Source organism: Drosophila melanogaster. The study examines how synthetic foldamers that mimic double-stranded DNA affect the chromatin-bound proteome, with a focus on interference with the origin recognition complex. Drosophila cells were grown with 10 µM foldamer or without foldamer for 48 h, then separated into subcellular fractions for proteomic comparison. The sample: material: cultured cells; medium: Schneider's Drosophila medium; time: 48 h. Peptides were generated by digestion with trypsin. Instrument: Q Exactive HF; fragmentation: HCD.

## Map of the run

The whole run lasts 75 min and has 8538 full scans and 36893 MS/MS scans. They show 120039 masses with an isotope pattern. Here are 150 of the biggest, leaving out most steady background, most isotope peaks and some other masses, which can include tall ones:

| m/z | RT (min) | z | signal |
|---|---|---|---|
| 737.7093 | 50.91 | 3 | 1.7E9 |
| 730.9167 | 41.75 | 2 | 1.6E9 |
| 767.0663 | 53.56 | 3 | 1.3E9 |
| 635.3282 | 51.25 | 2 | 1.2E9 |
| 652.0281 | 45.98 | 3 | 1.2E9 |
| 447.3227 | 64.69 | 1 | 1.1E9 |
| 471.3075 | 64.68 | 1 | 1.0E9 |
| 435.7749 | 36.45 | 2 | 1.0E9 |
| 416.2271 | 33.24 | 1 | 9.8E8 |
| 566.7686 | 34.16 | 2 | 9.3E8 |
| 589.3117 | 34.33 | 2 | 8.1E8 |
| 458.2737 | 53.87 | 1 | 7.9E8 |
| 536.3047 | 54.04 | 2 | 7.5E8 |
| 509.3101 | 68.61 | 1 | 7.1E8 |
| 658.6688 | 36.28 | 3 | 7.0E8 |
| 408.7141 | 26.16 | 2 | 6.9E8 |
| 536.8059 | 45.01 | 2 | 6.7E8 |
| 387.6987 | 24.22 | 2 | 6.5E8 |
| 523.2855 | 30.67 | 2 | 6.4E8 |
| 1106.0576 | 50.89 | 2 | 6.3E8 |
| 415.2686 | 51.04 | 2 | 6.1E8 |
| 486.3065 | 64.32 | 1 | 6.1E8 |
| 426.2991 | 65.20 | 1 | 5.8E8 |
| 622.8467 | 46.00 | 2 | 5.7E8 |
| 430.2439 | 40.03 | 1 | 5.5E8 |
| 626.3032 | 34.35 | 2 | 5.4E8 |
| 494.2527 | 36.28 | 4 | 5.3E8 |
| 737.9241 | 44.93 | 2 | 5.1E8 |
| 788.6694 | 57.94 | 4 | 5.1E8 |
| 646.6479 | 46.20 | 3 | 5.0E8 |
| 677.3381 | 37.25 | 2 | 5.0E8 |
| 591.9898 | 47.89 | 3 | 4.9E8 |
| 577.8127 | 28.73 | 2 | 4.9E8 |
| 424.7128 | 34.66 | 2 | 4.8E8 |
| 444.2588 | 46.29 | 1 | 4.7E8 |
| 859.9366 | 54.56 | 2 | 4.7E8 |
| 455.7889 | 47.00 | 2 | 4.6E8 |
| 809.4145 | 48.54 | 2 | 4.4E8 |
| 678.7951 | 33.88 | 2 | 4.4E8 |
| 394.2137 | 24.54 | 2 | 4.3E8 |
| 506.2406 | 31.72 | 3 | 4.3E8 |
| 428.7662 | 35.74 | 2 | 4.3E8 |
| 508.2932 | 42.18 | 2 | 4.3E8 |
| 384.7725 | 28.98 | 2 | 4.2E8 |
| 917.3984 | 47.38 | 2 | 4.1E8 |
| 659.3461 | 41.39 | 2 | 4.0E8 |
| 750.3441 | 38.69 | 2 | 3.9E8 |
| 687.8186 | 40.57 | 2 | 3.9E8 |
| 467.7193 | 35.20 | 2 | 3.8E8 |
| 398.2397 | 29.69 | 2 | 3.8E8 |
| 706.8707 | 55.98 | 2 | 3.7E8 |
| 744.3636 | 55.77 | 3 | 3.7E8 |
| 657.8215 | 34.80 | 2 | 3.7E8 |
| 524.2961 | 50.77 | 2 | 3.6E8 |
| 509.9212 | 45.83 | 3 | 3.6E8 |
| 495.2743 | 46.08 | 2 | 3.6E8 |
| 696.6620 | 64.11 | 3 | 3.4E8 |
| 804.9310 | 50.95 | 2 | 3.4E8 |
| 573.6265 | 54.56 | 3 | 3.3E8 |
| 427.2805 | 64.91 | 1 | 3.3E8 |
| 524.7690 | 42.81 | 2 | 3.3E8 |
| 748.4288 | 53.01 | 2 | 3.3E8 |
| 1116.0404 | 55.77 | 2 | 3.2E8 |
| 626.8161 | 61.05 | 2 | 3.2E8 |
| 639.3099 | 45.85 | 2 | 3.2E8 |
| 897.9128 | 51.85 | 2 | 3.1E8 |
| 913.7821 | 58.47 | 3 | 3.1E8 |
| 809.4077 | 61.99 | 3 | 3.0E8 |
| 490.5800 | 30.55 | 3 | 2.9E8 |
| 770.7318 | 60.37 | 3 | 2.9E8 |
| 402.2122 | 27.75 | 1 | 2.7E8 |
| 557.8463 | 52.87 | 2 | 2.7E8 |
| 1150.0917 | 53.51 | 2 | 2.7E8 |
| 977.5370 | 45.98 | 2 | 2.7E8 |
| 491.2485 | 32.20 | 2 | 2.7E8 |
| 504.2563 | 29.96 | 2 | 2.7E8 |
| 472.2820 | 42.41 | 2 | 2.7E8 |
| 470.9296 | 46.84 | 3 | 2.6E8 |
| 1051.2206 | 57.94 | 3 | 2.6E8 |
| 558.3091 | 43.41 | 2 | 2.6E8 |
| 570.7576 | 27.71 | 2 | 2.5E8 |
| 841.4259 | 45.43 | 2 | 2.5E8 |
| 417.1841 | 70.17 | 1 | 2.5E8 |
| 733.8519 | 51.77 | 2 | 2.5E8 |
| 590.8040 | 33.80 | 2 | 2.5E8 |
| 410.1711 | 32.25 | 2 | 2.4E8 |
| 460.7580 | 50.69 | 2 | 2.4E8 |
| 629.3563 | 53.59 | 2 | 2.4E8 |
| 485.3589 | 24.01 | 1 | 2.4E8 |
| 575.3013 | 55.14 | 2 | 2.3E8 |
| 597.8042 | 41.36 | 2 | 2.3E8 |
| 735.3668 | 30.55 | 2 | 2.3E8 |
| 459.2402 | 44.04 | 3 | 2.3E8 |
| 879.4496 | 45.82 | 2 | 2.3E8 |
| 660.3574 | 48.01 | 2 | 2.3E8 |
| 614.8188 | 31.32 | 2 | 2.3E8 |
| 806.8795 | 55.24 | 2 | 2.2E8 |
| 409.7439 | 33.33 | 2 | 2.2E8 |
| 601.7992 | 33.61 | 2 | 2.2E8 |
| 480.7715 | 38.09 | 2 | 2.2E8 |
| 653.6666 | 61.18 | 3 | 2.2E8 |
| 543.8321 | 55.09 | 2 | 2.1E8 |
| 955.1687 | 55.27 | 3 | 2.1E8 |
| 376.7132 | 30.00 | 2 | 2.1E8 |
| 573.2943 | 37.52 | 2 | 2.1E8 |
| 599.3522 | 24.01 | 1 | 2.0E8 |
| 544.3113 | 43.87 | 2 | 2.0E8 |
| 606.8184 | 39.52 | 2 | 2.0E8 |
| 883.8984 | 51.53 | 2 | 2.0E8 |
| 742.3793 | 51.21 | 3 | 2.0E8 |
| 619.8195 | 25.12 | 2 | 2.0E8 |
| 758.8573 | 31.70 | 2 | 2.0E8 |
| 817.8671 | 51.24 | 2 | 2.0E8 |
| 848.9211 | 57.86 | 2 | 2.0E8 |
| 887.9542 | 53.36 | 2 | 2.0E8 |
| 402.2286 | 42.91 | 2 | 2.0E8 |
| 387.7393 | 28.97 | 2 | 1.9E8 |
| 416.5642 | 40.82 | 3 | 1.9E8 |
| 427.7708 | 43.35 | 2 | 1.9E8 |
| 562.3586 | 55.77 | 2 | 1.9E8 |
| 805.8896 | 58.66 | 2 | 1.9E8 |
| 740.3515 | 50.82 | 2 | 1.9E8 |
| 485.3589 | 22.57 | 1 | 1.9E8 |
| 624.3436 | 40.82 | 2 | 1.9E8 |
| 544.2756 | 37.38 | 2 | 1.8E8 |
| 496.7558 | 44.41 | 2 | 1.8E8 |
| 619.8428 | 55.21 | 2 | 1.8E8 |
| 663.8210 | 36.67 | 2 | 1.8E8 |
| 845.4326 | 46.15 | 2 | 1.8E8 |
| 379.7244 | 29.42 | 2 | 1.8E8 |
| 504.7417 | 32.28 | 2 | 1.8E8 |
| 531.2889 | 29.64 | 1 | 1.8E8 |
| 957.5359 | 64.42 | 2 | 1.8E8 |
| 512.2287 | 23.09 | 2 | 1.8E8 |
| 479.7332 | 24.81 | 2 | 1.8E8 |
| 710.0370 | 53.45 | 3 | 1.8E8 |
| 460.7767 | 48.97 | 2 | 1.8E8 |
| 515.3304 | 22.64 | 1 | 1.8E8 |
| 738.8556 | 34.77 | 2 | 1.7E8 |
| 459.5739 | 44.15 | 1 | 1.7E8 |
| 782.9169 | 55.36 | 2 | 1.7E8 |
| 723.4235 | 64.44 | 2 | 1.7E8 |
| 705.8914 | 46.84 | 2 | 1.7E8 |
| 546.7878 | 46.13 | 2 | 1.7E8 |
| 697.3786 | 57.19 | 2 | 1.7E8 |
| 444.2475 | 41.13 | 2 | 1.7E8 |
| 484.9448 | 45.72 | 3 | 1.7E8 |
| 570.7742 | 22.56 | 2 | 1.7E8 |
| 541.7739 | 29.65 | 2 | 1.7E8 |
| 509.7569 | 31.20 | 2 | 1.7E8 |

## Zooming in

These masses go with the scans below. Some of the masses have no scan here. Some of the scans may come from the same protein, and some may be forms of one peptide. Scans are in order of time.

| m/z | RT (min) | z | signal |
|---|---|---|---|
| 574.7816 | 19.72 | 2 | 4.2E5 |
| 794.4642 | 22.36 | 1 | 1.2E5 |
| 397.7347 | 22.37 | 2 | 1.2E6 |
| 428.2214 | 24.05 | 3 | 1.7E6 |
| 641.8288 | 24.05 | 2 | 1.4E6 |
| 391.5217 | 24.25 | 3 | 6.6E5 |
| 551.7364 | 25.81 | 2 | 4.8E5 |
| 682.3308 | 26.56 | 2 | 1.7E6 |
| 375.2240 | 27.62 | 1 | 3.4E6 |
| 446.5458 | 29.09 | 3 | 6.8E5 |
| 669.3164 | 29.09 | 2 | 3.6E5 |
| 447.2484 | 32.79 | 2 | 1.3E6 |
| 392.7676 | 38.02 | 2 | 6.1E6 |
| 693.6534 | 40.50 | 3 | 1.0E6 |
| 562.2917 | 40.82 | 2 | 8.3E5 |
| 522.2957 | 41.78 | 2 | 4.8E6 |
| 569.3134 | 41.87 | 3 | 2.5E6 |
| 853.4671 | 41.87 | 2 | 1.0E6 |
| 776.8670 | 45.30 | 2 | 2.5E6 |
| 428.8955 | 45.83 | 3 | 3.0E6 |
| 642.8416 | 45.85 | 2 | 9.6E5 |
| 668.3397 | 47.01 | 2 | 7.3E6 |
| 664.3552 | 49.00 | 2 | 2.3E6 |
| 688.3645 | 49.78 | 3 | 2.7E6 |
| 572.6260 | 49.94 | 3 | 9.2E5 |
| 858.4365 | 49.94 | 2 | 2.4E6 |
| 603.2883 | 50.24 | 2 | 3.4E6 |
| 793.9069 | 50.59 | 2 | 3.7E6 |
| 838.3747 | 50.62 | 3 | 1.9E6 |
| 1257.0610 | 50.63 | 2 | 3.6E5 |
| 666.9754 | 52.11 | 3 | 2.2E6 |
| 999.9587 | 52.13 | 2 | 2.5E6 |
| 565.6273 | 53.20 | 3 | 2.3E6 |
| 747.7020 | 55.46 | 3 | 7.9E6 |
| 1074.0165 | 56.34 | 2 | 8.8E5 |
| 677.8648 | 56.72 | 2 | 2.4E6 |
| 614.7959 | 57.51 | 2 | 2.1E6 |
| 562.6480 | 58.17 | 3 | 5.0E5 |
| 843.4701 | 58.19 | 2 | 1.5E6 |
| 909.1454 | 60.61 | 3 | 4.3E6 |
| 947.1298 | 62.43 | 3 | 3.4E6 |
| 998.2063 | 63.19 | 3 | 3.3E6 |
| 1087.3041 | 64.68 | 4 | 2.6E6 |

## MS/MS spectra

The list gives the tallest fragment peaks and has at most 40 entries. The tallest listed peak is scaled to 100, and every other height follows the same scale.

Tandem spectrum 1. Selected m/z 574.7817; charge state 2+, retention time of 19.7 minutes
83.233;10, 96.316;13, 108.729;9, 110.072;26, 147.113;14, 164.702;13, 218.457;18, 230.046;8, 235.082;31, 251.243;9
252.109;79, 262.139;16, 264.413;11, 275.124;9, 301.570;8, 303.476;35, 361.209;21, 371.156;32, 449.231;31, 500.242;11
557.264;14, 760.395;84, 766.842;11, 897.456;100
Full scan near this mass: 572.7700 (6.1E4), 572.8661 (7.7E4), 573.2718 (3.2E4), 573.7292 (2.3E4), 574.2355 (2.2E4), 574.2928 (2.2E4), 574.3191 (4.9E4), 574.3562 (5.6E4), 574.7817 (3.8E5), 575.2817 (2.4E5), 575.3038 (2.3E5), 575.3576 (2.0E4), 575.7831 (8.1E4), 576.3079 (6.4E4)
Fragment matches:
y8 897.456
y7 760.395
b2 252.109
b3-H2O 371.156
b2-NH3 235.082
y8++ 449.231
imm(H) 110.072
internal-HH 275.124
Proposed sequence: NHHGESIAQR (low)

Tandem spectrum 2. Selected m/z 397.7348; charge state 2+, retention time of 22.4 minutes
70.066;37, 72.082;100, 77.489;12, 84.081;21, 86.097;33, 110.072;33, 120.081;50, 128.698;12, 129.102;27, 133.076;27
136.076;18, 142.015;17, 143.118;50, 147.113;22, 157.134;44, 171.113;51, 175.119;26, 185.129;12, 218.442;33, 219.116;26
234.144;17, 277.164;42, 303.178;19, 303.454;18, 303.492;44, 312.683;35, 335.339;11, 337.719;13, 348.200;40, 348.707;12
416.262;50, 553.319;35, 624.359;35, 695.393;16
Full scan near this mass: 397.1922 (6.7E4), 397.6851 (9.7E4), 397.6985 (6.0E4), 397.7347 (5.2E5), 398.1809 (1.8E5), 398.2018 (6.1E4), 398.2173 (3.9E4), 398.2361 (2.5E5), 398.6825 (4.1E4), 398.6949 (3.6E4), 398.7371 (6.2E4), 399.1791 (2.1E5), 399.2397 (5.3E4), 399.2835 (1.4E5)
Fragment matches:
imm(V) 72.082
b2 171.113
a2 143.118
y3 416.262
y4++ 277.164
y6++ 348.200
y5 624.359
y5++ 312.683
y4 553.319
imm(L/I) 86.097
imm(H) 110.072
y1 175.119
y2 303.178
y6 695.393
Proposed sequence: VAAHLQR (high)

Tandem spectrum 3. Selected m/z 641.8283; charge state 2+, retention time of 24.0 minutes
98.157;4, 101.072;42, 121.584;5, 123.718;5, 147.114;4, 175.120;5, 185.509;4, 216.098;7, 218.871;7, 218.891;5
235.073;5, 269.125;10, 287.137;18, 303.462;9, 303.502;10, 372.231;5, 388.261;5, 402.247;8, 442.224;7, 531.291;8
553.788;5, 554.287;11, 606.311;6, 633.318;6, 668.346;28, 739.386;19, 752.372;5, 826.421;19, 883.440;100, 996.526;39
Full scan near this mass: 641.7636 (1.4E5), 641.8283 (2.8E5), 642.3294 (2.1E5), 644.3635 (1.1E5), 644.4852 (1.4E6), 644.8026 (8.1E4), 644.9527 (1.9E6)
Fragment matches:
y8 883.440
imm(Q) 101.072
y9 996.526
y5 668.346
y6 739.386
y7 826.421
b3 287.137
y10-NH3++ 554.287
b3-H2O 269.125
y4 531.291
y3 402.247
y8++ 442.224
internal-SQ 216.098
p-NH3++ 633.318
y11++ 606.311
b8 752.372
y10-H2O++ 553.788
y1 175.120
Proposed sequence: ASQLGSAHEVQR (high)

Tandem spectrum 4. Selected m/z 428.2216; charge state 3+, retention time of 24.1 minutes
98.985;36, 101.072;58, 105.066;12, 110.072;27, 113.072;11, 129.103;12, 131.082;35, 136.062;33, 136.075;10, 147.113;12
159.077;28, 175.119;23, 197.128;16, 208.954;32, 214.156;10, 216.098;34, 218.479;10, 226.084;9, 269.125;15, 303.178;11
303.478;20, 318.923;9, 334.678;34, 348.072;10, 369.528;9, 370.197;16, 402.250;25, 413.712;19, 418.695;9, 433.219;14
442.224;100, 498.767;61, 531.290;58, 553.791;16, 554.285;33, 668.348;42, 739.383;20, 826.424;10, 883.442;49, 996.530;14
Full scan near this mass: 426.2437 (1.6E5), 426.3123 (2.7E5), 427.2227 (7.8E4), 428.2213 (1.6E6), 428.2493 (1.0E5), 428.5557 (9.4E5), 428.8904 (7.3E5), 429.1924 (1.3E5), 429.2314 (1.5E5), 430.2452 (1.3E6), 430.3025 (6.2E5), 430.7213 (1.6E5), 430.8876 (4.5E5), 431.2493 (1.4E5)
Same neutral mass as scan 3, at another charge and at about the same time. Shared peaks include that scan's y3, y4, y5, y6, y7, y8, y8++ and y9.
Fragment matches:
y8++ 442.224
y9++ 498.767
y4 531.290
imm(Q) 101.072
y8 883.442
y5 668.348
a2 131.082
y5++ 334.678
internal-SQ 216.098
y10-NH3++ 554.285
b2 159.077
imm(H) 110.072
y3 402.250
y1 175.119
y6 739.383
y7++ 413.712
y10-H2O++ 553.791
y6++ 370.197
b3-H2O 269.125
y8-H2O++ 433.219
y9 996.530
y2 303.178
y7 826.424
Proposed sequence: ASQLGSAHEVQR (high)

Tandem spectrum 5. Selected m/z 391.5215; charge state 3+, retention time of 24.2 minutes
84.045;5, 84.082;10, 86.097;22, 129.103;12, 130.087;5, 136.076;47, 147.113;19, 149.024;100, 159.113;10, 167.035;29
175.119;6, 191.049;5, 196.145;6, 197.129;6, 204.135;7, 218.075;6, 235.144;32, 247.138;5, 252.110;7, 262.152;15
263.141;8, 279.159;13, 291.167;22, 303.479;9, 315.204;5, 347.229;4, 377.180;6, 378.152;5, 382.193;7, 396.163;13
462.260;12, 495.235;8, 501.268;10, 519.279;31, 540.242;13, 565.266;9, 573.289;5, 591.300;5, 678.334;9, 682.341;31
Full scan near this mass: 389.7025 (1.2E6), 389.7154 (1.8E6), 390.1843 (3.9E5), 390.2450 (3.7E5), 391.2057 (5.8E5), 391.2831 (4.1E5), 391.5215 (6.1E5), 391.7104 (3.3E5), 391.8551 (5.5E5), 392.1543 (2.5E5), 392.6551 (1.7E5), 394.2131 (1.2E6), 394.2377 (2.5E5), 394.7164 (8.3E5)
Fragment matches:
imm(L/I) 86.097
y1 147.113
b4 396.163
y1-H2O 129.103
y4 462.260
imm(K-NH3) 84.082
y6 678.334
b5 495.235
b2 252.110
y5-H2O 573.289
y1-NH3 130.087
y5 591.300
imm(E-H2O) 84.045
b4-H2O 378.152
y3 347.229
Proposed sequence: NHSGVSEDSLK (high)

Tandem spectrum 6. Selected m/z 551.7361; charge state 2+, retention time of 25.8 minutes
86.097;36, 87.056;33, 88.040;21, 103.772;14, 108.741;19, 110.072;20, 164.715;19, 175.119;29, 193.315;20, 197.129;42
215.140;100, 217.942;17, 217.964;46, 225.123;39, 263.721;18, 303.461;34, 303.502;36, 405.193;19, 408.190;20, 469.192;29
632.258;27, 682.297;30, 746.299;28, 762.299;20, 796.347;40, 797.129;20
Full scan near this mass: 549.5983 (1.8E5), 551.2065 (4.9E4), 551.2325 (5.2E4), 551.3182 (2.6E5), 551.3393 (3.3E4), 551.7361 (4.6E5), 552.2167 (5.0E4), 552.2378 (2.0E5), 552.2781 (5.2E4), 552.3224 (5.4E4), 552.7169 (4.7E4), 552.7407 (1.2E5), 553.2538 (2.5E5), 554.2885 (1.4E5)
Fragment matches:
a2 215.140
b2-H2O 225.123
imm(L/I) 86.097
imm(N) 87.056
y5-CH4SO 682.297
y3 469.192
y1 175.119
y5 746.299
y4 632.258
y3-CH4SO 405.193
Proposed sequence: ELNNYM(+15.99)M(+15.99)R (medium)

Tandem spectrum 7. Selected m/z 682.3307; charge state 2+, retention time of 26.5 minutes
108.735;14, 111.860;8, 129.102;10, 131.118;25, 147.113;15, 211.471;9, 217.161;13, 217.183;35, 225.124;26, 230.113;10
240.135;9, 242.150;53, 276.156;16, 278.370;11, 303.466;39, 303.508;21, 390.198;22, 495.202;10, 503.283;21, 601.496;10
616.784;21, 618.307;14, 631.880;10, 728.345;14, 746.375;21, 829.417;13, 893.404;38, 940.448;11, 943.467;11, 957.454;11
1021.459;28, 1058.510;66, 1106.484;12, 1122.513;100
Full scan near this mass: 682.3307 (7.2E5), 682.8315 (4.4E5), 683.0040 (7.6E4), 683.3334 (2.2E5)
Fragment matches:
y9 1122.513
y9-CH4SO 1058.510
b2 242.150
y7 893.404
y8 1021.459
b2-NH3 225.124
y3 390.198
y4 503.283
y6 746.375
y10-H2O++ 616.784
y2 276.156
y1 147.113
y5 618.307
b6-H2O 728.345
y1-H2O 129.102
internal-QT 230.113
Proposed sequence: IQTQM(+15.99)QDLNEK (high)

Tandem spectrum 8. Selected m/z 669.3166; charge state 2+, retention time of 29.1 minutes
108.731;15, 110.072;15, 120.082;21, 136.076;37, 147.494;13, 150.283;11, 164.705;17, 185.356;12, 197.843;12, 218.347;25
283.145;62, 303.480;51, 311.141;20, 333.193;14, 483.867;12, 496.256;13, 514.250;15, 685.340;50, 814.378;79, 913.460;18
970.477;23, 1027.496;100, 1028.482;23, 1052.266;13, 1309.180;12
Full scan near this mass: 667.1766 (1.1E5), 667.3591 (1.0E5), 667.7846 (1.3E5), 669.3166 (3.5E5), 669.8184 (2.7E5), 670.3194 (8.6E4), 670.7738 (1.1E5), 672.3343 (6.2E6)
Fragment matches:
y11 1027.496
y8 814.378
a2 283.145
y7 685.340
imm(Y) 136.076
y10 970.477
imm(F) 120.082
b2 311.141
y9 913.460
y11++ 514.250
imm(H) 110.072
Proposed sequence: YFGGVEGGATHSR (fairly high)

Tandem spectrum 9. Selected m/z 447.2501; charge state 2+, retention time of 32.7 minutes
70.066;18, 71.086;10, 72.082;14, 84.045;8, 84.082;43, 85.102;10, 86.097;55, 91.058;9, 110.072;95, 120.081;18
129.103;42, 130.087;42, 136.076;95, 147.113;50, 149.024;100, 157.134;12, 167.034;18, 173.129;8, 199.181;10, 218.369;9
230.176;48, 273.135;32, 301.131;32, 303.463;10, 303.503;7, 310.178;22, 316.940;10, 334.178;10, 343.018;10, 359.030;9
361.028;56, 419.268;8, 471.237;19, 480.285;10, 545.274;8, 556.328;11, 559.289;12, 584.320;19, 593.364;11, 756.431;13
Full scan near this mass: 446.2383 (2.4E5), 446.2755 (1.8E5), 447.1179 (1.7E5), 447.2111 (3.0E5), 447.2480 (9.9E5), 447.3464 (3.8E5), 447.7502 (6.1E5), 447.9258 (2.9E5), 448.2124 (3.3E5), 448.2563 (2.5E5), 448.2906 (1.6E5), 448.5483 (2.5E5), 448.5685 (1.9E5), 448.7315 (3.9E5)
Fragment matches:
imm(Y) 136.076
imm(H) 110.072
imm(L/I) 86.097
y1 147.113
imm(K-NH3) 84.082
y1-H2O 129.103
y1-NH3 130.087
a2 273.135
b2 301.131
y2 310.178
b5 584.320
b4 471.237
y6 756.431
y5 593.364
a5 556.328
y4 480.285
internal-YLG 334.178
Proposed sequence: HYLGLYK (high)

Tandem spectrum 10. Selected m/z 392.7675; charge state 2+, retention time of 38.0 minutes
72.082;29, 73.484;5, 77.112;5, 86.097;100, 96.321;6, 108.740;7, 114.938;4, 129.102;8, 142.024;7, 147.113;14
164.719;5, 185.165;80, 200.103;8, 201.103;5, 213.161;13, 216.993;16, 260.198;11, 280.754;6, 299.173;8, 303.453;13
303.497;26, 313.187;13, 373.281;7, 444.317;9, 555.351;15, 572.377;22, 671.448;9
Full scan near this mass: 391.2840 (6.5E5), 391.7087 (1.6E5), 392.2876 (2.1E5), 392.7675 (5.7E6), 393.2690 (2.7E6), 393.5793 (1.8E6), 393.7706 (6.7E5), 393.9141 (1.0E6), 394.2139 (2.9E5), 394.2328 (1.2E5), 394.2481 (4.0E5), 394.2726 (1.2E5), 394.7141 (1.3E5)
Fragment matches:
imm(L/I) 86.097
a2 185.165
imm(V) 72.082
y5 572.377
y5-NH3 555.351
y1 147.113
b2 213.161
internal-QAL 313.187
y2 260.198
y6 671.448
y4 444.317
y1-H2O 129.102
internal-VQA 299.173
internal-QA 200.103
y3 373.281
Proposed sequence: LVQALLK (medium); or IVQAIIK (very low)
Leucine and isoleucine cannot be told apart here.

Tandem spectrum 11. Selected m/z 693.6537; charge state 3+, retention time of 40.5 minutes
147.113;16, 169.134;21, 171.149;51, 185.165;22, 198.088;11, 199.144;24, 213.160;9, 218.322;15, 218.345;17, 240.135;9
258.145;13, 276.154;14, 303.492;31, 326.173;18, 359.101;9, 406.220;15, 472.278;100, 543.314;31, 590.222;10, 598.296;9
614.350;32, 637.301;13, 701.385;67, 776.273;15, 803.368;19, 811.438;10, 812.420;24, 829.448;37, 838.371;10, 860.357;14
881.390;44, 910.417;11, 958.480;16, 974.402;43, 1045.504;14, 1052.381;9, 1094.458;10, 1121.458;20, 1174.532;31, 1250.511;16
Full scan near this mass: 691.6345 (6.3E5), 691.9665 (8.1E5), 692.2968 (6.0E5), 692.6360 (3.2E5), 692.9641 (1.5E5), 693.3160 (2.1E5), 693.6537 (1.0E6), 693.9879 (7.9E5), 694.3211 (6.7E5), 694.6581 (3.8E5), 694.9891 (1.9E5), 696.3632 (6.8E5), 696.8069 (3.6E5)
Fragment matches:
y4 472.278
y7 701.385
a2 171.149
b8 974.402
y8 829.448
y6 614.350
y5 543.314
y8-NH3 812.420
b2 199.144
b9 1121.458
internal-PVE 326.173
y1 147.113
b10 1250.511
y9 958.480
y8-H2O++ 406.220
y2 276.154
b7 860.357
y2-H2O 258.145
y8-H2O 811.438
internal-AAP 240.135
b5 598.296
Proposed sequence: VVFDHM(+15.99)DNFEQSAAPVEK (high)

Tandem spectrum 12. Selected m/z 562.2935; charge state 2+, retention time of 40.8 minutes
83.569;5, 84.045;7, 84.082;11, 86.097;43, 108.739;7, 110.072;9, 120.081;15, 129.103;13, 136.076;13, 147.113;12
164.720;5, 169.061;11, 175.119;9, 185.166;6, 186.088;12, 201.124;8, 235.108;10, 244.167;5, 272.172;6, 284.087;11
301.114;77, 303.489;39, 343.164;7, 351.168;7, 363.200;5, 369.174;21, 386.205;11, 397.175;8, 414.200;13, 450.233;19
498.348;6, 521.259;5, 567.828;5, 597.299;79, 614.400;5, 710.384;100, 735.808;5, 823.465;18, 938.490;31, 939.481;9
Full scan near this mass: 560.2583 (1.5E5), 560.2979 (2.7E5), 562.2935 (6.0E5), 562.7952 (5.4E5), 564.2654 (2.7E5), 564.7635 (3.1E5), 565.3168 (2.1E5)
Fragment matches:
y6 710.384
y5 597.299
b3 301.114
imm(L/I) 86.097
y8 938.490
y4 450.233
y7 823.465
imm(F) 120.081
b4 414.200
b2 186.088
a4 386.205
b2-NH3 169.061
b3-NH3 284.087
internal-FS 235.108
y1 175.119
b4-NH3 397.175
internal-NDI 343.164
y3 363.200
Proposed sequence: ANDIIFSTSR (high)

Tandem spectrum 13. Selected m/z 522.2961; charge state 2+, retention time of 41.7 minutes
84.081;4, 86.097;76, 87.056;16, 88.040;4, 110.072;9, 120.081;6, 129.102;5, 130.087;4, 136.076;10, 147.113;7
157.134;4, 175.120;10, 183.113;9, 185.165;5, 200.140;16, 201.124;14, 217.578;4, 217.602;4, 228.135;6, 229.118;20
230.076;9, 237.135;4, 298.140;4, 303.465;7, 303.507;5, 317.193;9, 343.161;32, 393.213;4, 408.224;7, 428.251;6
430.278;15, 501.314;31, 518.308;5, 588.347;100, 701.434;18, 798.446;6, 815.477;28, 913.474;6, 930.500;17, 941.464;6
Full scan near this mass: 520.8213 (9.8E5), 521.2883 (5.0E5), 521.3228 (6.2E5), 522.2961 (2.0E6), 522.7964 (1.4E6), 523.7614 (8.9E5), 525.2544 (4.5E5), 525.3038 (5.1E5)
Fragment matches:
y6 588.347
imm(L/I) 86.097
b3 343.161
y5 501.314
y8 815.477
b2 229.118
y7 701.434
y9 930.500
internal-NL-CO 200.140
imm(N) 87.056
y4 430.278
a2 201.124
y1 175.120
internal-DN 230.076
y3 317.193
internal-NL 228.135
y9-NH3 913.474
imm(D) 88.040
Proposed sequence: LDNLSALAAR (high)

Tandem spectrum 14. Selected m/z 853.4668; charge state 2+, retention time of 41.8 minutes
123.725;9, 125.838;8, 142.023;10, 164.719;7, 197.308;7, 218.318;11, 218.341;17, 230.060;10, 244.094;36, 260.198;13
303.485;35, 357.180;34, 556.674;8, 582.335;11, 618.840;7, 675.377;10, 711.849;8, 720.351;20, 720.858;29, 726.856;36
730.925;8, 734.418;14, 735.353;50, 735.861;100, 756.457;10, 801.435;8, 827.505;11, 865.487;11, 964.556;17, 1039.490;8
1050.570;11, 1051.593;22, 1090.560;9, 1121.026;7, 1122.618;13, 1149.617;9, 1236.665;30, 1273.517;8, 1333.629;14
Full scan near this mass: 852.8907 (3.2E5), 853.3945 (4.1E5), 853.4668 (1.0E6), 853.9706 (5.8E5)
Fragment matches:
b2 244.094
b3 357.180
y12 1236.665
y10 1051.593
y9 964.556
b13 1333.629
y2 260.198
y11 1122.618
y8 827.505
y13++ 675.377
y7 756.457
y12++ 618.840
Proposed sequence: DQLINASHAQSPAILK (high)

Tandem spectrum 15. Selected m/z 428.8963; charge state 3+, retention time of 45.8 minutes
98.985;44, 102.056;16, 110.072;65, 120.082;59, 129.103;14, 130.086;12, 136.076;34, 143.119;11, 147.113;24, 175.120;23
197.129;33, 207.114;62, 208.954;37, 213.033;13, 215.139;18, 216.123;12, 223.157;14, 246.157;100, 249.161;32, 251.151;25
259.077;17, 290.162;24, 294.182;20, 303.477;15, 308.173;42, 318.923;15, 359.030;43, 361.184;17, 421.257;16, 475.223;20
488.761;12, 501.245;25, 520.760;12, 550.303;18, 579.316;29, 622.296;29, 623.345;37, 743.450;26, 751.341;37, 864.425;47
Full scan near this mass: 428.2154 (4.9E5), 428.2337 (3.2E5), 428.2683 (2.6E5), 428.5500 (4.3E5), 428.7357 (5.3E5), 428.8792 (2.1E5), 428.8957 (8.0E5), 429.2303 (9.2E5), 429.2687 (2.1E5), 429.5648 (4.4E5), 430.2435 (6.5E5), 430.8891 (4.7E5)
Fragment matches:
y2 246.157
imm(H) 110.072
imm(F) 120.082
y7 864.425
internal-GLH 308.173
y6 751.341
y5 622.296
y8++ 501.245
y1 175.120
y4 475.223
y3 361.184
imm(E) 102.056
b4 421.257
a2 143.119
Proposed sequence: LGLHLEFNDAR (high)

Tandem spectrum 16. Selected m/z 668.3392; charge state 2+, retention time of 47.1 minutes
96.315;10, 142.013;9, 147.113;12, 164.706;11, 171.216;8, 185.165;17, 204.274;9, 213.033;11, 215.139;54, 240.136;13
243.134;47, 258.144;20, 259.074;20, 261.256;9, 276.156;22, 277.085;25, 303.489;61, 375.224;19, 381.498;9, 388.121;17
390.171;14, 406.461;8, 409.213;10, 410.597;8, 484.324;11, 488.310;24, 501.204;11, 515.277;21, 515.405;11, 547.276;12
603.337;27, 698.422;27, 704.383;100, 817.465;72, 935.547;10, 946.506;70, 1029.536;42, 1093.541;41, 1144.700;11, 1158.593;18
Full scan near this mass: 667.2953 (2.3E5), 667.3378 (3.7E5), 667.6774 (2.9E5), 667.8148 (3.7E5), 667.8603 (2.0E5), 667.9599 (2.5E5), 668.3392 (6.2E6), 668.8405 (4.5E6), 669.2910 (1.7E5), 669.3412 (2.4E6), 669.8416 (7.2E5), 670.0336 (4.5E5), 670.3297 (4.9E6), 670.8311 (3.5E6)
Fragment matches:
y6 704.383
y7 817.465
y8 946.506
a2 215.139
b2 243.134
y9 1093.541
y5 603.337
internal-EM(+15.99) 277.085
y4 488.310
y2 276.156
y9-CH4SO++ 515.277
y2-H2O 258.144
internal-EM(+15.99)-H2O 259.074
y3 375.224
y10-CH4SO 1158.593
b3 390.171
y9++ 547.276
y1 147.113
b4-H2O 501.204
Proposed sequence: IEM(+15.99)EITDLVEK (high)

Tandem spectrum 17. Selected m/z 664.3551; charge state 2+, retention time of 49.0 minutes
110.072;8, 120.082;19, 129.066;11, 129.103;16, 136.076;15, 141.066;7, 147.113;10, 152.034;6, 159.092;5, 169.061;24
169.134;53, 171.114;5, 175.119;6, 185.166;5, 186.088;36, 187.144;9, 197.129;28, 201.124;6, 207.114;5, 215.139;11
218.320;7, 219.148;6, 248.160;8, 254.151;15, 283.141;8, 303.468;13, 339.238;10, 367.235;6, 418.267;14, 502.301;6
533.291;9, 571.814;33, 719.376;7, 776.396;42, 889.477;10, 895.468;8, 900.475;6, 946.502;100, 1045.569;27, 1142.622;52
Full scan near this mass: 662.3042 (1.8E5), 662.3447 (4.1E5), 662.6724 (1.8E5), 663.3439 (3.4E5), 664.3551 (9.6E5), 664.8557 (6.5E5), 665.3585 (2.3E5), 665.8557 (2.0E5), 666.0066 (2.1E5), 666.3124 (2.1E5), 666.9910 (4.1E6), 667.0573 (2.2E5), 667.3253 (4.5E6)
Fragment matches:
y9 946.502
internal-PV-CO 169.134
y11 1142.622
y7 776.396
b2 186.088
y11++ 571.814
internal-PV 197.129
y10 1045.569
b2-NH3 169.061
y1-H2O 129.103
internal-PVG 254.151
y4 418.267
internal-IT 215.139
y8 889.477
y1 147.113
y5 533.291
internal-IT-CO 187.144
b3 283.141
y2 248.160
y6 719.376
internal-PVGL 367.235
imm(W) 159.092
internal-GL 171.114
Proposed sequence: GQPVGLGWDGITK (high)

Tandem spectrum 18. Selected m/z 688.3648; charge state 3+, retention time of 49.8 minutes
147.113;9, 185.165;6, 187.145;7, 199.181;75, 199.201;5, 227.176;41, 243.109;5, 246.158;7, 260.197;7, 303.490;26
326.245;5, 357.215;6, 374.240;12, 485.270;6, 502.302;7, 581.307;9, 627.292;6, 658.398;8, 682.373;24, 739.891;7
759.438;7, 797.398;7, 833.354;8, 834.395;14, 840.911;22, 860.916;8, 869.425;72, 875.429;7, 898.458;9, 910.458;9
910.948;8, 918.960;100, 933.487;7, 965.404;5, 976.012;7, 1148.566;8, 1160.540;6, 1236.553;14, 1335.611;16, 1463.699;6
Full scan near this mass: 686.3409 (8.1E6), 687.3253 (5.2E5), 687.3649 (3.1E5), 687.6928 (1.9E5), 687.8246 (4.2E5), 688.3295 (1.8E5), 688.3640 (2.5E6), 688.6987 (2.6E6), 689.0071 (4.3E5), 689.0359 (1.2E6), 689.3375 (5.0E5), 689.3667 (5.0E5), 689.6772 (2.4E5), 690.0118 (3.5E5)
Fragment matches:
y17++ 918.960
a2 199.181
y16++ 869.425
b2 227.176
y12++ 682.373
y15++ 840.911
y3 374.240
y1 147.113
y16-NH3++ 860.916
y4 502.302
y13++ 739.891
y14++ 797.398
y2 260.197
y7 759.438
y3-NH3 357.215
y4-NH3 485.270
internal-QN 243.109
b3 326.245
Proposed sequence: LLVGSDDYGRDLTGVQNLK (high)

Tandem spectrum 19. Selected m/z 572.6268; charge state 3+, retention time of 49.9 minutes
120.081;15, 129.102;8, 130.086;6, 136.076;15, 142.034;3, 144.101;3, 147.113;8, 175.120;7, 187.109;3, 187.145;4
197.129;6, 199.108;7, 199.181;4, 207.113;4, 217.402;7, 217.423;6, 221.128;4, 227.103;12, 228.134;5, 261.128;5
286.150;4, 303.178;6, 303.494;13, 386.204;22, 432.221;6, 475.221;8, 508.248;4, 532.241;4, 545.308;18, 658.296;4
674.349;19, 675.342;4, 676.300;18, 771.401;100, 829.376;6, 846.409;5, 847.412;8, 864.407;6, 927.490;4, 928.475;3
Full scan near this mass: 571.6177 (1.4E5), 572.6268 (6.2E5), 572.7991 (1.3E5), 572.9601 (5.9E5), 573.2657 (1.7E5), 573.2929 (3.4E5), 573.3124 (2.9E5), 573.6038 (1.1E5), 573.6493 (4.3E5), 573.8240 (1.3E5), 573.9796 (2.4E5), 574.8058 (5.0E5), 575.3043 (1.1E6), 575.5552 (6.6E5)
Fragment matches:
y6 771.401
y6++ 386.204
y5 674.349
y4 545.308
b6 676.300
internal-PE 227.103
b4 475.221
internal-PE-CO 199.108
y1 175.120
y2 303.178
b8-NH3 829.376
y3 432.221
b2-CH4SO 197.129
b8 846.409
internal-NL 228.134
b2 261.128
y8 927.490
y2-NH3 286.150
b6-H2O 658.296
internal-VS 187.109
Proposed sequence: LM(+15.99)DVSNLGVPEIEQR (high)

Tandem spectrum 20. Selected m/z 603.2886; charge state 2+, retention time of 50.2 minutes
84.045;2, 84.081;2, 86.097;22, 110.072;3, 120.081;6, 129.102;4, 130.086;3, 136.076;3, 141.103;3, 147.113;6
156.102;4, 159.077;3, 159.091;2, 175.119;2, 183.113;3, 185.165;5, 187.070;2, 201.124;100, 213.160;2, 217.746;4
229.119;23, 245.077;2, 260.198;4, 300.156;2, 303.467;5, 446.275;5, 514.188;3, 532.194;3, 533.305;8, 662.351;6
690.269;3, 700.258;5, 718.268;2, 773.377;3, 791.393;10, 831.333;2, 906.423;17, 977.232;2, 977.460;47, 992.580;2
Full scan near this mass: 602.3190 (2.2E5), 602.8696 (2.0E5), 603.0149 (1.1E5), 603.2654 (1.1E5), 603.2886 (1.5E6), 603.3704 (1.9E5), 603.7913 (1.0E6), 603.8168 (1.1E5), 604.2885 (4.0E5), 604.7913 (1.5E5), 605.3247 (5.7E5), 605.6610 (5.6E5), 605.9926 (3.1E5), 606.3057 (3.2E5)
Fragment matches:
a2 201.124
y8 977.460
b2 229.119
imm(L/I) 86.097
y7 906.423
y6 791.393
y4 533.305
y1 147.113
y5 662.351
y3 446.275
y2 260.198
y1-H2O 129.102
y6-H2O 773.377
y1-NH3 130.086
internal-AD-CO 159.077
internal-DE 245.077
imm(K-NH3) 84.081
imm(E-H2O) 84.045
imm(W) 159.091
internal-AD 187.070
b3 300.156
Proposed sequence: DIADEESWIK (high)

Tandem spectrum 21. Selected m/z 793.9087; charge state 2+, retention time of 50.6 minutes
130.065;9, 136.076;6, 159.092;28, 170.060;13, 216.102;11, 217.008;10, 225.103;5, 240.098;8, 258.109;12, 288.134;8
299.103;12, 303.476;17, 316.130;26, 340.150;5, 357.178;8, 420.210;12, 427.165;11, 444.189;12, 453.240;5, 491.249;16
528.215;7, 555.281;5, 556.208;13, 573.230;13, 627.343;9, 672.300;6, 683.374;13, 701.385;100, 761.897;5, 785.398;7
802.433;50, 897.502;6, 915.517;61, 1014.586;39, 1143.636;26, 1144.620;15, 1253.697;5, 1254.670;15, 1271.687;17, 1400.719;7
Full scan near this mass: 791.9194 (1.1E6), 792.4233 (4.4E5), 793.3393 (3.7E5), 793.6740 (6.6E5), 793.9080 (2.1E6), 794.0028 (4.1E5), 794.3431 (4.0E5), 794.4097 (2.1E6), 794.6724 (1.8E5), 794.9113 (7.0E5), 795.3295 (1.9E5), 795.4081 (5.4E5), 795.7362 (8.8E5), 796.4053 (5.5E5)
Fragment matches:
y7 701.385
y9 915.517
y8 802.433
y10 1014.586
imm(W) 159.092
b2 316.130
y11 1143.636
y12 1271.687
y5 491.249
y12-NH3 1254.670
b4-NH3 556.208
b4 573.230
y7-H2O 683.374
b3 444.189
y4 420.210
internal-EQ 258.109
b3-NH3 427.165
y12-H2O++ 627.343
internal-EQ-H2O 240.098
internal-QEV 357.178
a2 288.134
y13 1400.719
b5 672.300
y9-H2O 897.502
internal-PLAGTD 555.281
Proposed sequence: WEQEVLTPLAGTDK (high)

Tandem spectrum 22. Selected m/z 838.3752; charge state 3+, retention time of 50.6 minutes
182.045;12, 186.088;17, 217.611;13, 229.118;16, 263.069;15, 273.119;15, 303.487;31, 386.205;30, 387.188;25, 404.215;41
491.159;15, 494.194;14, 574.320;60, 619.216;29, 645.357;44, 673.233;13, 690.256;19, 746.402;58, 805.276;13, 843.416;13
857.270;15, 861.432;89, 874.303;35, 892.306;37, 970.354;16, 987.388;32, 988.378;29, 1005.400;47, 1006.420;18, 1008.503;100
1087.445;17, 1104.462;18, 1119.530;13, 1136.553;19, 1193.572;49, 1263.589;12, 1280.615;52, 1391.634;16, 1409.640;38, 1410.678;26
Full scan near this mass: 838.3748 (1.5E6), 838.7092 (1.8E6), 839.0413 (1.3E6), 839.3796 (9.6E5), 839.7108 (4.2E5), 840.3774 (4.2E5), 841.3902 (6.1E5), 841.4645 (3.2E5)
Fragment matches:
y9 1008.503
y8 861.432
y5 574.320
y7 746.402
y12 1280.615
y11 1193.572
b9 1005.400
y6 645.357
y3 404.215
y13 1409.640
b8 892.306
b8-H2O 874.303
b9-H2O 987.388
y3-H2O 386.205
b9-NH3 988.378
b5 619.216
y3-NH3 387.188
y10 1136.553
b6 690.256
b10 1104.462
b10-NH3 1087.445
internal-GQ 186.088
y13-H2O 1391.634
internal-VE 229.118
b2 263.069
b4 491.159
internal-SGQ 273.119
b6-NH3 673.233
y8-H2O 843.416
y10-NH3 1119.530
b7 805.276
y12-NH3 1263.589
Proposed sequence: DM(+15.99)NNQADSLVESGQFDTAGIQEK (high)

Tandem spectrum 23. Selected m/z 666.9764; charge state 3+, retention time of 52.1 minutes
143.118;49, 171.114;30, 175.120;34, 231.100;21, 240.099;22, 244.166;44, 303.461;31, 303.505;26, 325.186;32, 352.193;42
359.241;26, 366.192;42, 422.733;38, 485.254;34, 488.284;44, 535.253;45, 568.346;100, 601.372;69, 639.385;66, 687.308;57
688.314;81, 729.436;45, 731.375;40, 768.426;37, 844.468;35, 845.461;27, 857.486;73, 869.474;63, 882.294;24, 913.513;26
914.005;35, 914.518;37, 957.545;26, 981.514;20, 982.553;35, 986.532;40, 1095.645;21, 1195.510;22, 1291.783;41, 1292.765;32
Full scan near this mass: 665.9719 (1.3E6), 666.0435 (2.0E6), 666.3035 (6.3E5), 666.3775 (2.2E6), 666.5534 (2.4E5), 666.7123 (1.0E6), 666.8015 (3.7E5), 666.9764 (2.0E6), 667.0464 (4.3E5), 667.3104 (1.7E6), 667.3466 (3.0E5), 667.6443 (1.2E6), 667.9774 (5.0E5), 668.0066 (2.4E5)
Fragment matches:
y7 857.486
y5 601.372
y6 729.436
y4 488.284
y8 986.532
y1 175.120
y8-NH3++ 485.254
y3 359.241
b9-H2O 882.294
Proposed sequence: TSM(+15.99)M(+15.99)EGSGSLEQQLEALR (fairly high)

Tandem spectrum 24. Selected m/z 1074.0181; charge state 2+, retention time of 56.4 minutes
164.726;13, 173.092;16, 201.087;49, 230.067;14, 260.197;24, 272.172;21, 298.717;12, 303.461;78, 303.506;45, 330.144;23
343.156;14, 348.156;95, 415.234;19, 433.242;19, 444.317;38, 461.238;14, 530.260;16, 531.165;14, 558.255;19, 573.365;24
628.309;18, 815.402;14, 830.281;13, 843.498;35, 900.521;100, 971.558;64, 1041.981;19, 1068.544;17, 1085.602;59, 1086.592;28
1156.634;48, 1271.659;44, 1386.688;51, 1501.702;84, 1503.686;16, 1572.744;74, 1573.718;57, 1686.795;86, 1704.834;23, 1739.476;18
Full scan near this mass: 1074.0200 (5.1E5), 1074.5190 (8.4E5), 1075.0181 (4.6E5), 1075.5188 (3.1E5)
Fragment matches:
y9 900.521
b3 348.156
y17 1686.795
y15 1501.702
y16 1572.744
y10 971.558
y11 1085.602
y14 1386.688
b2 201.087
y12 1156.634
y13 1271.659
y4 444.317
y8 843.498
y5 573.365
y2 260.197
b3-H2O 330.144
a4 433.242
b5-NH3 558.255
b6-H2O 628.309
a2 173.092
b4 461.238
Proposed sequence: EAFLNADDDANAGGNVEALIK (high)

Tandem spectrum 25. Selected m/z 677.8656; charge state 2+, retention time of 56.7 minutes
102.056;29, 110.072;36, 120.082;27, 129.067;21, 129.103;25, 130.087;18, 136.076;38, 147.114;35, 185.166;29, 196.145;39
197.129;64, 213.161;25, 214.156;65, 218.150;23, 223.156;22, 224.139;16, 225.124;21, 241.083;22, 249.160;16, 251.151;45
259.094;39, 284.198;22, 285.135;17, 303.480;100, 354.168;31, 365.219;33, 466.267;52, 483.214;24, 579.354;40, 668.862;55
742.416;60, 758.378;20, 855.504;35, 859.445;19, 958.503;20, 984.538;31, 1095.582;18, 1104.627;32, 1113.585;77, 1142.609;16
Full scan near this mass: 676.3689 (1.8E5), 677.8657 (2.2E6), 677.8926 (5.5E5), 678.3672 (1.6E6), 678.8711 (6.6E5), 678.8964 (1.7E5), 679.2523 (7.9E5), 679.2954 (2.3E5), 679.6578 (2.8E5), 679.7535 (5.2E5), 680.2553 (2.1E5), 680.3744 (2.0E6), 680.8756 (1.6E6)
Fragment matches:
y9 1113.585
a2 214.156
y6 742.416
p-H2O++ 668.862
y4 466.267
y5 579.354
internal-EE 259.094
imm(Y) 136.076
y7 855.504
y1 147.114
y3 365.219
y8 984.538
b3-NH3 354.168
imm(E) 102.056
imm(F) 120.082
y1-H2O 129.103
b4-NH3 483.214
y2 218.150
internal-EE-H2O 241.083
b2-NH3 225.124
b6-H2O 758.378
y9-H2O 1095.582
y1-NH3 130.087
b2-H2O 224.139
Proposed sequence: QIEELYLTFAK (high)

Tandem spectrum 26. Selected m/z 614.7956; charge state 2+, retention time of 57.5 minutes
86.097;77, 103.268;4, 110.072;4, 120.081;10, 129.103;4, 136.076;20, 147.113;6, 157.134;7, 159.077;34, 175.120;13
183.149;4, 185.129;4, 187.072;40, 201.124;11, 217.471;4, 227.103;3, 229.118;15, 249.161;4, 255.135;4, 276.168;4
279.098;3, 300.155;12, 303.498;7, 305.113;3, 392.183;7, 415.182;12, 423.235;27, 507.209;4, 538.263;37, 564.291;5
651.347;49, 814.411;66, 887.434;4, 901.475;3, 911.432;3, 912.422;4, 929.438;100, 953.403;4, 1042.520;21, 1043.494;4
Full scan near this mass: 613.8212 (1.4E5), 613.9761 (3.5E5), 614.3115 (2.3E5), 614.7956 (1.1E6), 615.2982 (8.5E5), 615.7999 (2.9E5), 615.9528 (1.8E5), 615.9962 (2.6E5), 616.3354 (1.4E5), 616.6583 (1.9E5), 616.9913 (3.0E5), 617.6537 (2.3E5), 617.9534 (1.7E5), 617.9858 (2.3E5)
Fragment matches:
y7 929.438
imm(L/I) 86.097
y6 814.411
y5 651.347
b2 187.072
y4 538.263
a2 159.077
y3 423.235
y8 1042.520
imm(Y) 136.076
internal-LD 229.118
y1 175.120
b3 300.155
b4 415.182
internal-LD-CO 201.124
imm(F) 120.081
internal-LDY 392.183
internal-AL-CO 157.134
y2 276.168
internal-AL 185.129
internal-DYID 507.209
y7-H2O 911.432
internal-DY 279.098
Proposed sequence: DALDYIDFTR (high)

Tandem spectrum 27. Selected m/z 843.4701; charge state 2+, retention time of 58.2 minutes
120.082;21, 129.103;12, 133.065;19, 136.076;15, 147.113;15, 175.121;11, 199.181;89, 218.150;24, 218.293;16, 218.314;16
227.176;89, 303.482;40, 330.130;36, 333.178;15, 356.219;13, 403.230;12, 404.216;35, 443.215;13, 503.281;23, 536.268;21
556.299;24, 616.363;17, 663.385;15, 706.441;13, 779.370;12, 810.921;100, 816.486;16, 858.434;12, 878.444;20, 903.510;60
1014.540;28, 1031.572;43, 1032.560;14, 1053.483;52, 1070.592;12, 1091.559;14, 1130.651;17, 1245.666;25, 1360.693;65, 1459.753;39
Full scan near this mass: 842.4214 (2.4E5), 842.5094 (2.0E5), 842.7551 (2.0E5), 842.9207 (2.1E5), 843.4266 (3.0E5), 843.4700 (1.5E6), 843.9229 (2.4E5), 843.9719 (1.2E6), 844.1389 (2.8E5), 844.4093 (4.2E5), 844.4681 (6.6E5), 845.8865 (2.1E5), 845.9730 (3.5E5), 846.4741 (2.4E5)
Fragment matches:
b2 227.176
a2 199.181
y13 1360.693
y9 903.510
y10 1031.572
y14 1459.753
internal-VDD 330.130
y4 404.216
y10-NH3 1014.540
y12 1245.666
b5 556.299
y2 218.150
y5 503.281
y6 616.363
y11 1130.651
y8 816.486
y3 333.178
y1 147.113
internal-LVDD 443.215
y1-H2O 129.103
b10 1070.592
Proposed sequence: LLVDDVQSSLLVADAK (high)

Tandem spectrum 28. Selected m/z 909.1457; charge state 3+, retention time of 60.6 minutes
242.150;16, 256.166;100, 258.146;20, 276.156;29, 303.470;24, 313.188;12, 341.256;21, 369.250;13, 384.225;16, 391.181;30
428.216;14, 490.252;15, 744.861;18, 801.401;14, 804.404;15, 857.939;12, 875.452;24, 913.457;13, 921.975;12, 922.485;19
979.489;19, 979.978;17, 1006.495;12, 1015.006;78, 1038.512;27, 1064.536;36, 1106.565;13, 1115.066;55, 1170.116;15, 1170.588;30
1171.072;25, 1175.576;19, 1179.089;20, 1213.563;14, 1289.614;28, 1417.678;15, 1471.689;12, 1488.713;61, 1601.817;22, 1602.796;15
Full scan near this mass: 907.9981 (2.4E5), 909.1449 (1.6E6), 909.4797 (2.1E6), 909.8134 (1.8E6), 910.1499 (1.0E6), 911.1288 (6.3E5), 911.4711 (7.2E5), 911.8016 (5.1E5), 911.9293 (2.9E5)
Fragment matches:
b3 256.166
y18++ 1015.006
y13 1488.713
y20++ 1115.066
y19++ 1064.536
y21-NH3++ 1170.588
y3 391.181
y2 276.156
y11 1289.614
y9 1038.512
y8 875.452
y14 1601.817
a4 341.256
y2-H2O 258.146
y21++ 1179.089
y10 1175.576
y17++ 979.489
y16++ M+1 922.485
y13++ 744.861
internal-LQ 242.150
internal-AALQ 384.225
y7 804.404
y4 490.252
y12 1417.678
internal-ADQL 428.216
y14++ 801.401
b4 369.250
y20-NH3++ 1106.565
y16-NH3++ 913.457
y16++ 921.975
internal-ALQ 313.188
y13-NH3 1471.689
y15++ 857.939
y18-NH3++ 1006.495
Proposed sequence: IAALQTVADQLIAQNHYASNLVDEK (high)

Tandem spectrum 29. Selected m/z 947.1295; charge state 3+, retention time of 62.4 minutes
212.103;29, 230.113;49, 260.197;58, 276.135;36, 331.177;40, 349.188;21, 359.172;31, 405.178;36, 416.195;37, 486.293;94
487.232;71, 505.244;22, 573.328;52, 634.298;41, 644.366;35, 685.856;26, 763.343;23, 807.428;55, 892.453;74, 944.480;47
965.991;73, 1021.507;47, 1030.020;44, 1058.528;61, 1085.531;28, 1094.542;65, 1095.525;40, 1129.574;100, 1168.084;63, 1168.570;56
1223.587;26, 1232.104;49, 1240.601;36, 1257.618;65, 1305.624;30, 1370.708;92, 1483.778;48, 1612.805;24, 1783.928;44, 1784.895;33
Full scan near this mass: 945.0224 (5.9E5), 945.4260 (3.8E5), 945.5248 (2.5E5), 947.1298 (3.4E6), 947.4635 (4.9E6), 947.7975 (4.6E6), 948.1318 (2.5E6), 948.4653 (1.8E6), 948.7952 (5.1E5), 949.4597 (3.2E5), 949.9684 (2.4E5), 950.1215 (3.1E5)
Fragment matches:
y10 1129.574
y4 486.293
y12 1370.708
y16++ 892.453
y17++ 965.991
b6-H2O 487.232
y19++ 1094.542
y11 1257.618
y20++ 1168.084
y9 1058.528
y2 260.197
y7 807.428
y5 573.328
y22++ 1232.104
b3 230.113
y13 1483.778
y18-NH3++ 1021.507
y8 944.480
y16 1783.928
y18++ 1030.020
b7-H2O 634.298
b5-H2O 416.195
internal-FEQ 405.178
internal-QF 276.135
y11-NH3 1240.601
y6 644.366
b4-H2O 359.172
y23++ 1305.624
b3-H2O 212.103
y19-H2O++ 1085.531
y22-NH3++ 1223.587
y12++ 685.856
y14 1612.805
b8-H2O 763.343
b6 505.244
Proposed sequence: AGTFGAFEQFGNELLQANHYASPEIK (high)

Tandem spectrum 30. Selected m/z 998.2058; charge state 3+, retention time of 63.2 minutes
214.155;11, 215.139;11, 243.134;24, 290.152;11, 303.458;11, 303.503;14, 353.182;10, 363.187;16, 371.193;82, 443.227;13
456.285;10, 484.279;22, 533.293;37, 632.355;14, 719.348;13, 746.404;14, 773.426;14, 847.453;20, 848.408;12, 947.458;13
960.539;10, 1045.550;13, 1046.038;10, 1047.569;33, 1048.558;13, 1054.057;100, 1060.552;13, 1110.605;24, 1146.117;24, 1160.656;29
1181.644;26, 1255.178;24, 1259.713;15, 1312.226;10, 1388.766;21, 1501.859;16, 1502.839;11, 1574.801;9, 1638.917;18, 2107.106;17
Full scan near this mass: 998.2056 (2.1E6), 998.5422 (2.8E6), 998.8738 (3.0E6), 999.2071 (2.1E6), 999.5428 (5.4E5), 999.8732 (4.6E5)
Fragment matches:
y19++ 1054.057
b3 371.193
y5 533.293
y10 1047.569
y11 1160.656
y22++ 1181.644
y20++ 1110.605
y23++ 1255.178
b2 243.134
y21++ 1146.117
b4 484.279
y13 1388.766
y8 847.453
y15 1638.917
y19 2107.106
y3 363.187
y14 1501.859
y12 1259.713
y6 632.355
y7 746.404
b7 773.426
internal-PQNEHL 719.348
y19-NH3++ 1045.550
a2 215.139
internal-FAA 290.152
y9 960.539
b3-H2O 353.182
a4 456.285
Proposed sequence: LEQLFAALPQNEHLEVLSLTNVGLTDK (high)

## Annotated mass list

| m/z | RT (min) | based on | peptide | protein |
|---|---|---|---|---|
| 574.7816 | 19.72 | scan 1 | NHHGESIAQR (uncertain) | alpha-Spec, if the peptide is right |
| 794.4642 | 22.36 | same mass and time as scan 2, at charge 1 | VAAHLQR | tmod |
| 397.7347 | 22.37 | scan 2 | VAAHLQR | tmod |
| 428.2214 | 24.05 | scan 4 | ASQLGSAHEVQR | alpha-Spec |
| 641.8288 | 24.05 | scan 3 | ASQLGSAHEVQR | alpha-Spec |
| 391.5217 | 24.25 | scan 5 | NHSGVSEDSLK | alpha-Spec |
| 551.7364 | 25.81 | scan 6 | ELNNYM(+15.99)M(+15.99)R (uncertain) | nop5, if the peptide is right |
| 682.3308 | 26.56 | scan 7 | IQTQM(+15.99)QDLNEK | alpha-Spec |
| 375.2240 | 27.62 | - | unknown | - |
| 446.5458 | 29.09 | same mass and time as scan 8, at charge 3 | YFGGVEGGATHSR | Nagk |
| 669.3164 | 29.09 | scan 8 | YFGGVEGGATHSR | Nagk |
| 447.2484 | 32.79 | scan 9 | HYLGLYK | Gmppa |
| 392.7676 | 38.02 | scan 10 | LVQALLK (I or L uncertain) | tmod |
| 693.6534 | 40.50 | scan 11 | VVFDHM(+15.99)DNFEQSAAPVEK | Nagk |
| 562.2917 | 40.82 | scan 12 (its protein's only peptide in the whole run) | ANDIIFSTSR | LD46221p (Q7K1R6) (rests on one peptide) |
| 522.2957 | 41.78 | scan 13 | LDNLSALAAR | alpha-Spec |
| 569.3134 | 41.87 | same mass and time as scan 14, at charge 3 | DQLINASHAQSPAILK | alpha-Spec |
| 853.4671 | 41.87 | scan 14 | DQLINASHAQSPAILK | alpha-Spec |
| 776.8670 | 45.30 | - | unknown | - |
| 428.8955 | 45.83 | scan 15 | LGLHLEFNDAR | tmod |
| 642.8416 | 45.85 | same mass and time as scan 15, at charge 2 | LGLHLEFNDAR | tmod |
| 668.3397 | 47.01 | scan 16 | IEM(+15.99)EITDLVEK | tmod |
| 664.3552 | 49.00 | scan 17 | GQPVGLGWDGITK | tmod |
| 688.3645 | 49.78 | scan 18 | LLVGSDDYGRDLTGVQNLK | alpha-Spec |
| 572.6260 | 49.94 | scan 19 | LM(+15.99)DVSNLGVPEIEQR | alpha-Spec |
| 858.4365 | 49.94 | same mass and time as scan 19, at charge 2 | LM(+15.99)DVSNLGVPEIEQR | alpha-Spec |
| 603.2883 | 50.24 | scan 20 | DIADEESWIK | alpha-Spec |
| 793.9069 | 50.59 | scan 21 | WEQEVLTPLAGTDK | Gmppa |
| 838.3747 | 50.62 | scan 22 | DM(+15.99)NNQADSLVESGQFDTAGIQEK | alpha-Spec |
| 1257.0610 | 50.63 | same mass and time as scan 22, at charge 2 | DM(+15.99)NNQADSLVESGQFDTAGIQEK | alpha-Spec |
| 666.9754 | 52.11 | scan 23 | TSM(+15.99)M(+15.99)EGSGSLEQQLEALR | alpha-Spec |
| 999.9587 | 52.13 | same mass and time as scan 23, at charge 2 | TSM(+15.99)M(+15.99)EGSGSLEQQLEALR | alpha-Spec |
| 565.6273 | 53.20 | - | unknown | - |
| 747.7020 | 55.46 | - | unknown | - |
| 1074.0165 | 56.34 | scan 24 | EAFLNADDDANAGGNVEALIK | alpha-Spec |
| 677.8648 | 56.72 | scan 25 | QIEELYLTFAK | alpha-Spec |
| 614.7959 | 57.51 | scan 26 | DALDYIDFTR | alpha-Spec |
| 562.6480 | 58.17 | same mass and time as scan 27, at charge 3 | LLVDDVQSSLLVADAK | nop5 |
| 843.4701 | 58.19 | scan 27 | LLVDDVQSSLLVADAK | nop5 |
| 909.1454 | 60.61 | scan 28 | IAALQTVADQLIAQNHYASNLVDEK | alpha-Spec |
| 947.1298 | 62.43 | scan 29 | AGTFGAFEQFGNELLQANHYASPEIK | alpha-Spec |
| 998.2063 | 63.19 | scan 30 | LEQLFAALPQNEHLEVLSLTNVGLTDK | tmod |
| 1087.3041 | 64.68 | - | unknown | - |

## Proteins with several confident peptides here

- Scans 2, 10, 15, 16, 17 and 30: 6 peptides of Tropomodulin, isoform N (tmod, A0A0B4K6N4). These scans cover residues 244-256, 303-329, 362-368, 389-399, 406-416 and 419-425 of its 567 residues.
- Scans 3, 4, 5, 7, 13, 14, 18, 19, 20, 22, 23, 24, 25, 26, 28 and 29: 15 peptides of Spectrin alpha chain (alpha-Spec, P13395). These scans cover residues 1152-1162, 1174-1185, 1340-1365, 1413-1433, 1449-1473, 1664-1686, 1720-1729, 1733-1751, 1778-1792, 1906-1915, 1989-2004, 2036-2046, 2174-2191, 2258-2268 and 2401-2410 of its 2415 residues. Scan 1 may belong here too.
- Scans 8 and 11: 2 peptides of N-acetyl-D-glucosamine kinase (Nagk, Q9VF86). These scans cover residues 3-15 and 165-182 of its 348 residues.
- Scans 9 and 21: 2 peptides of Mannose-1-phosphate guanylyltransferase regulatory subunit alpha (Gmppa, Q8SXU3). These scans cover residues 231-244 and 269-275 of its 438 residues.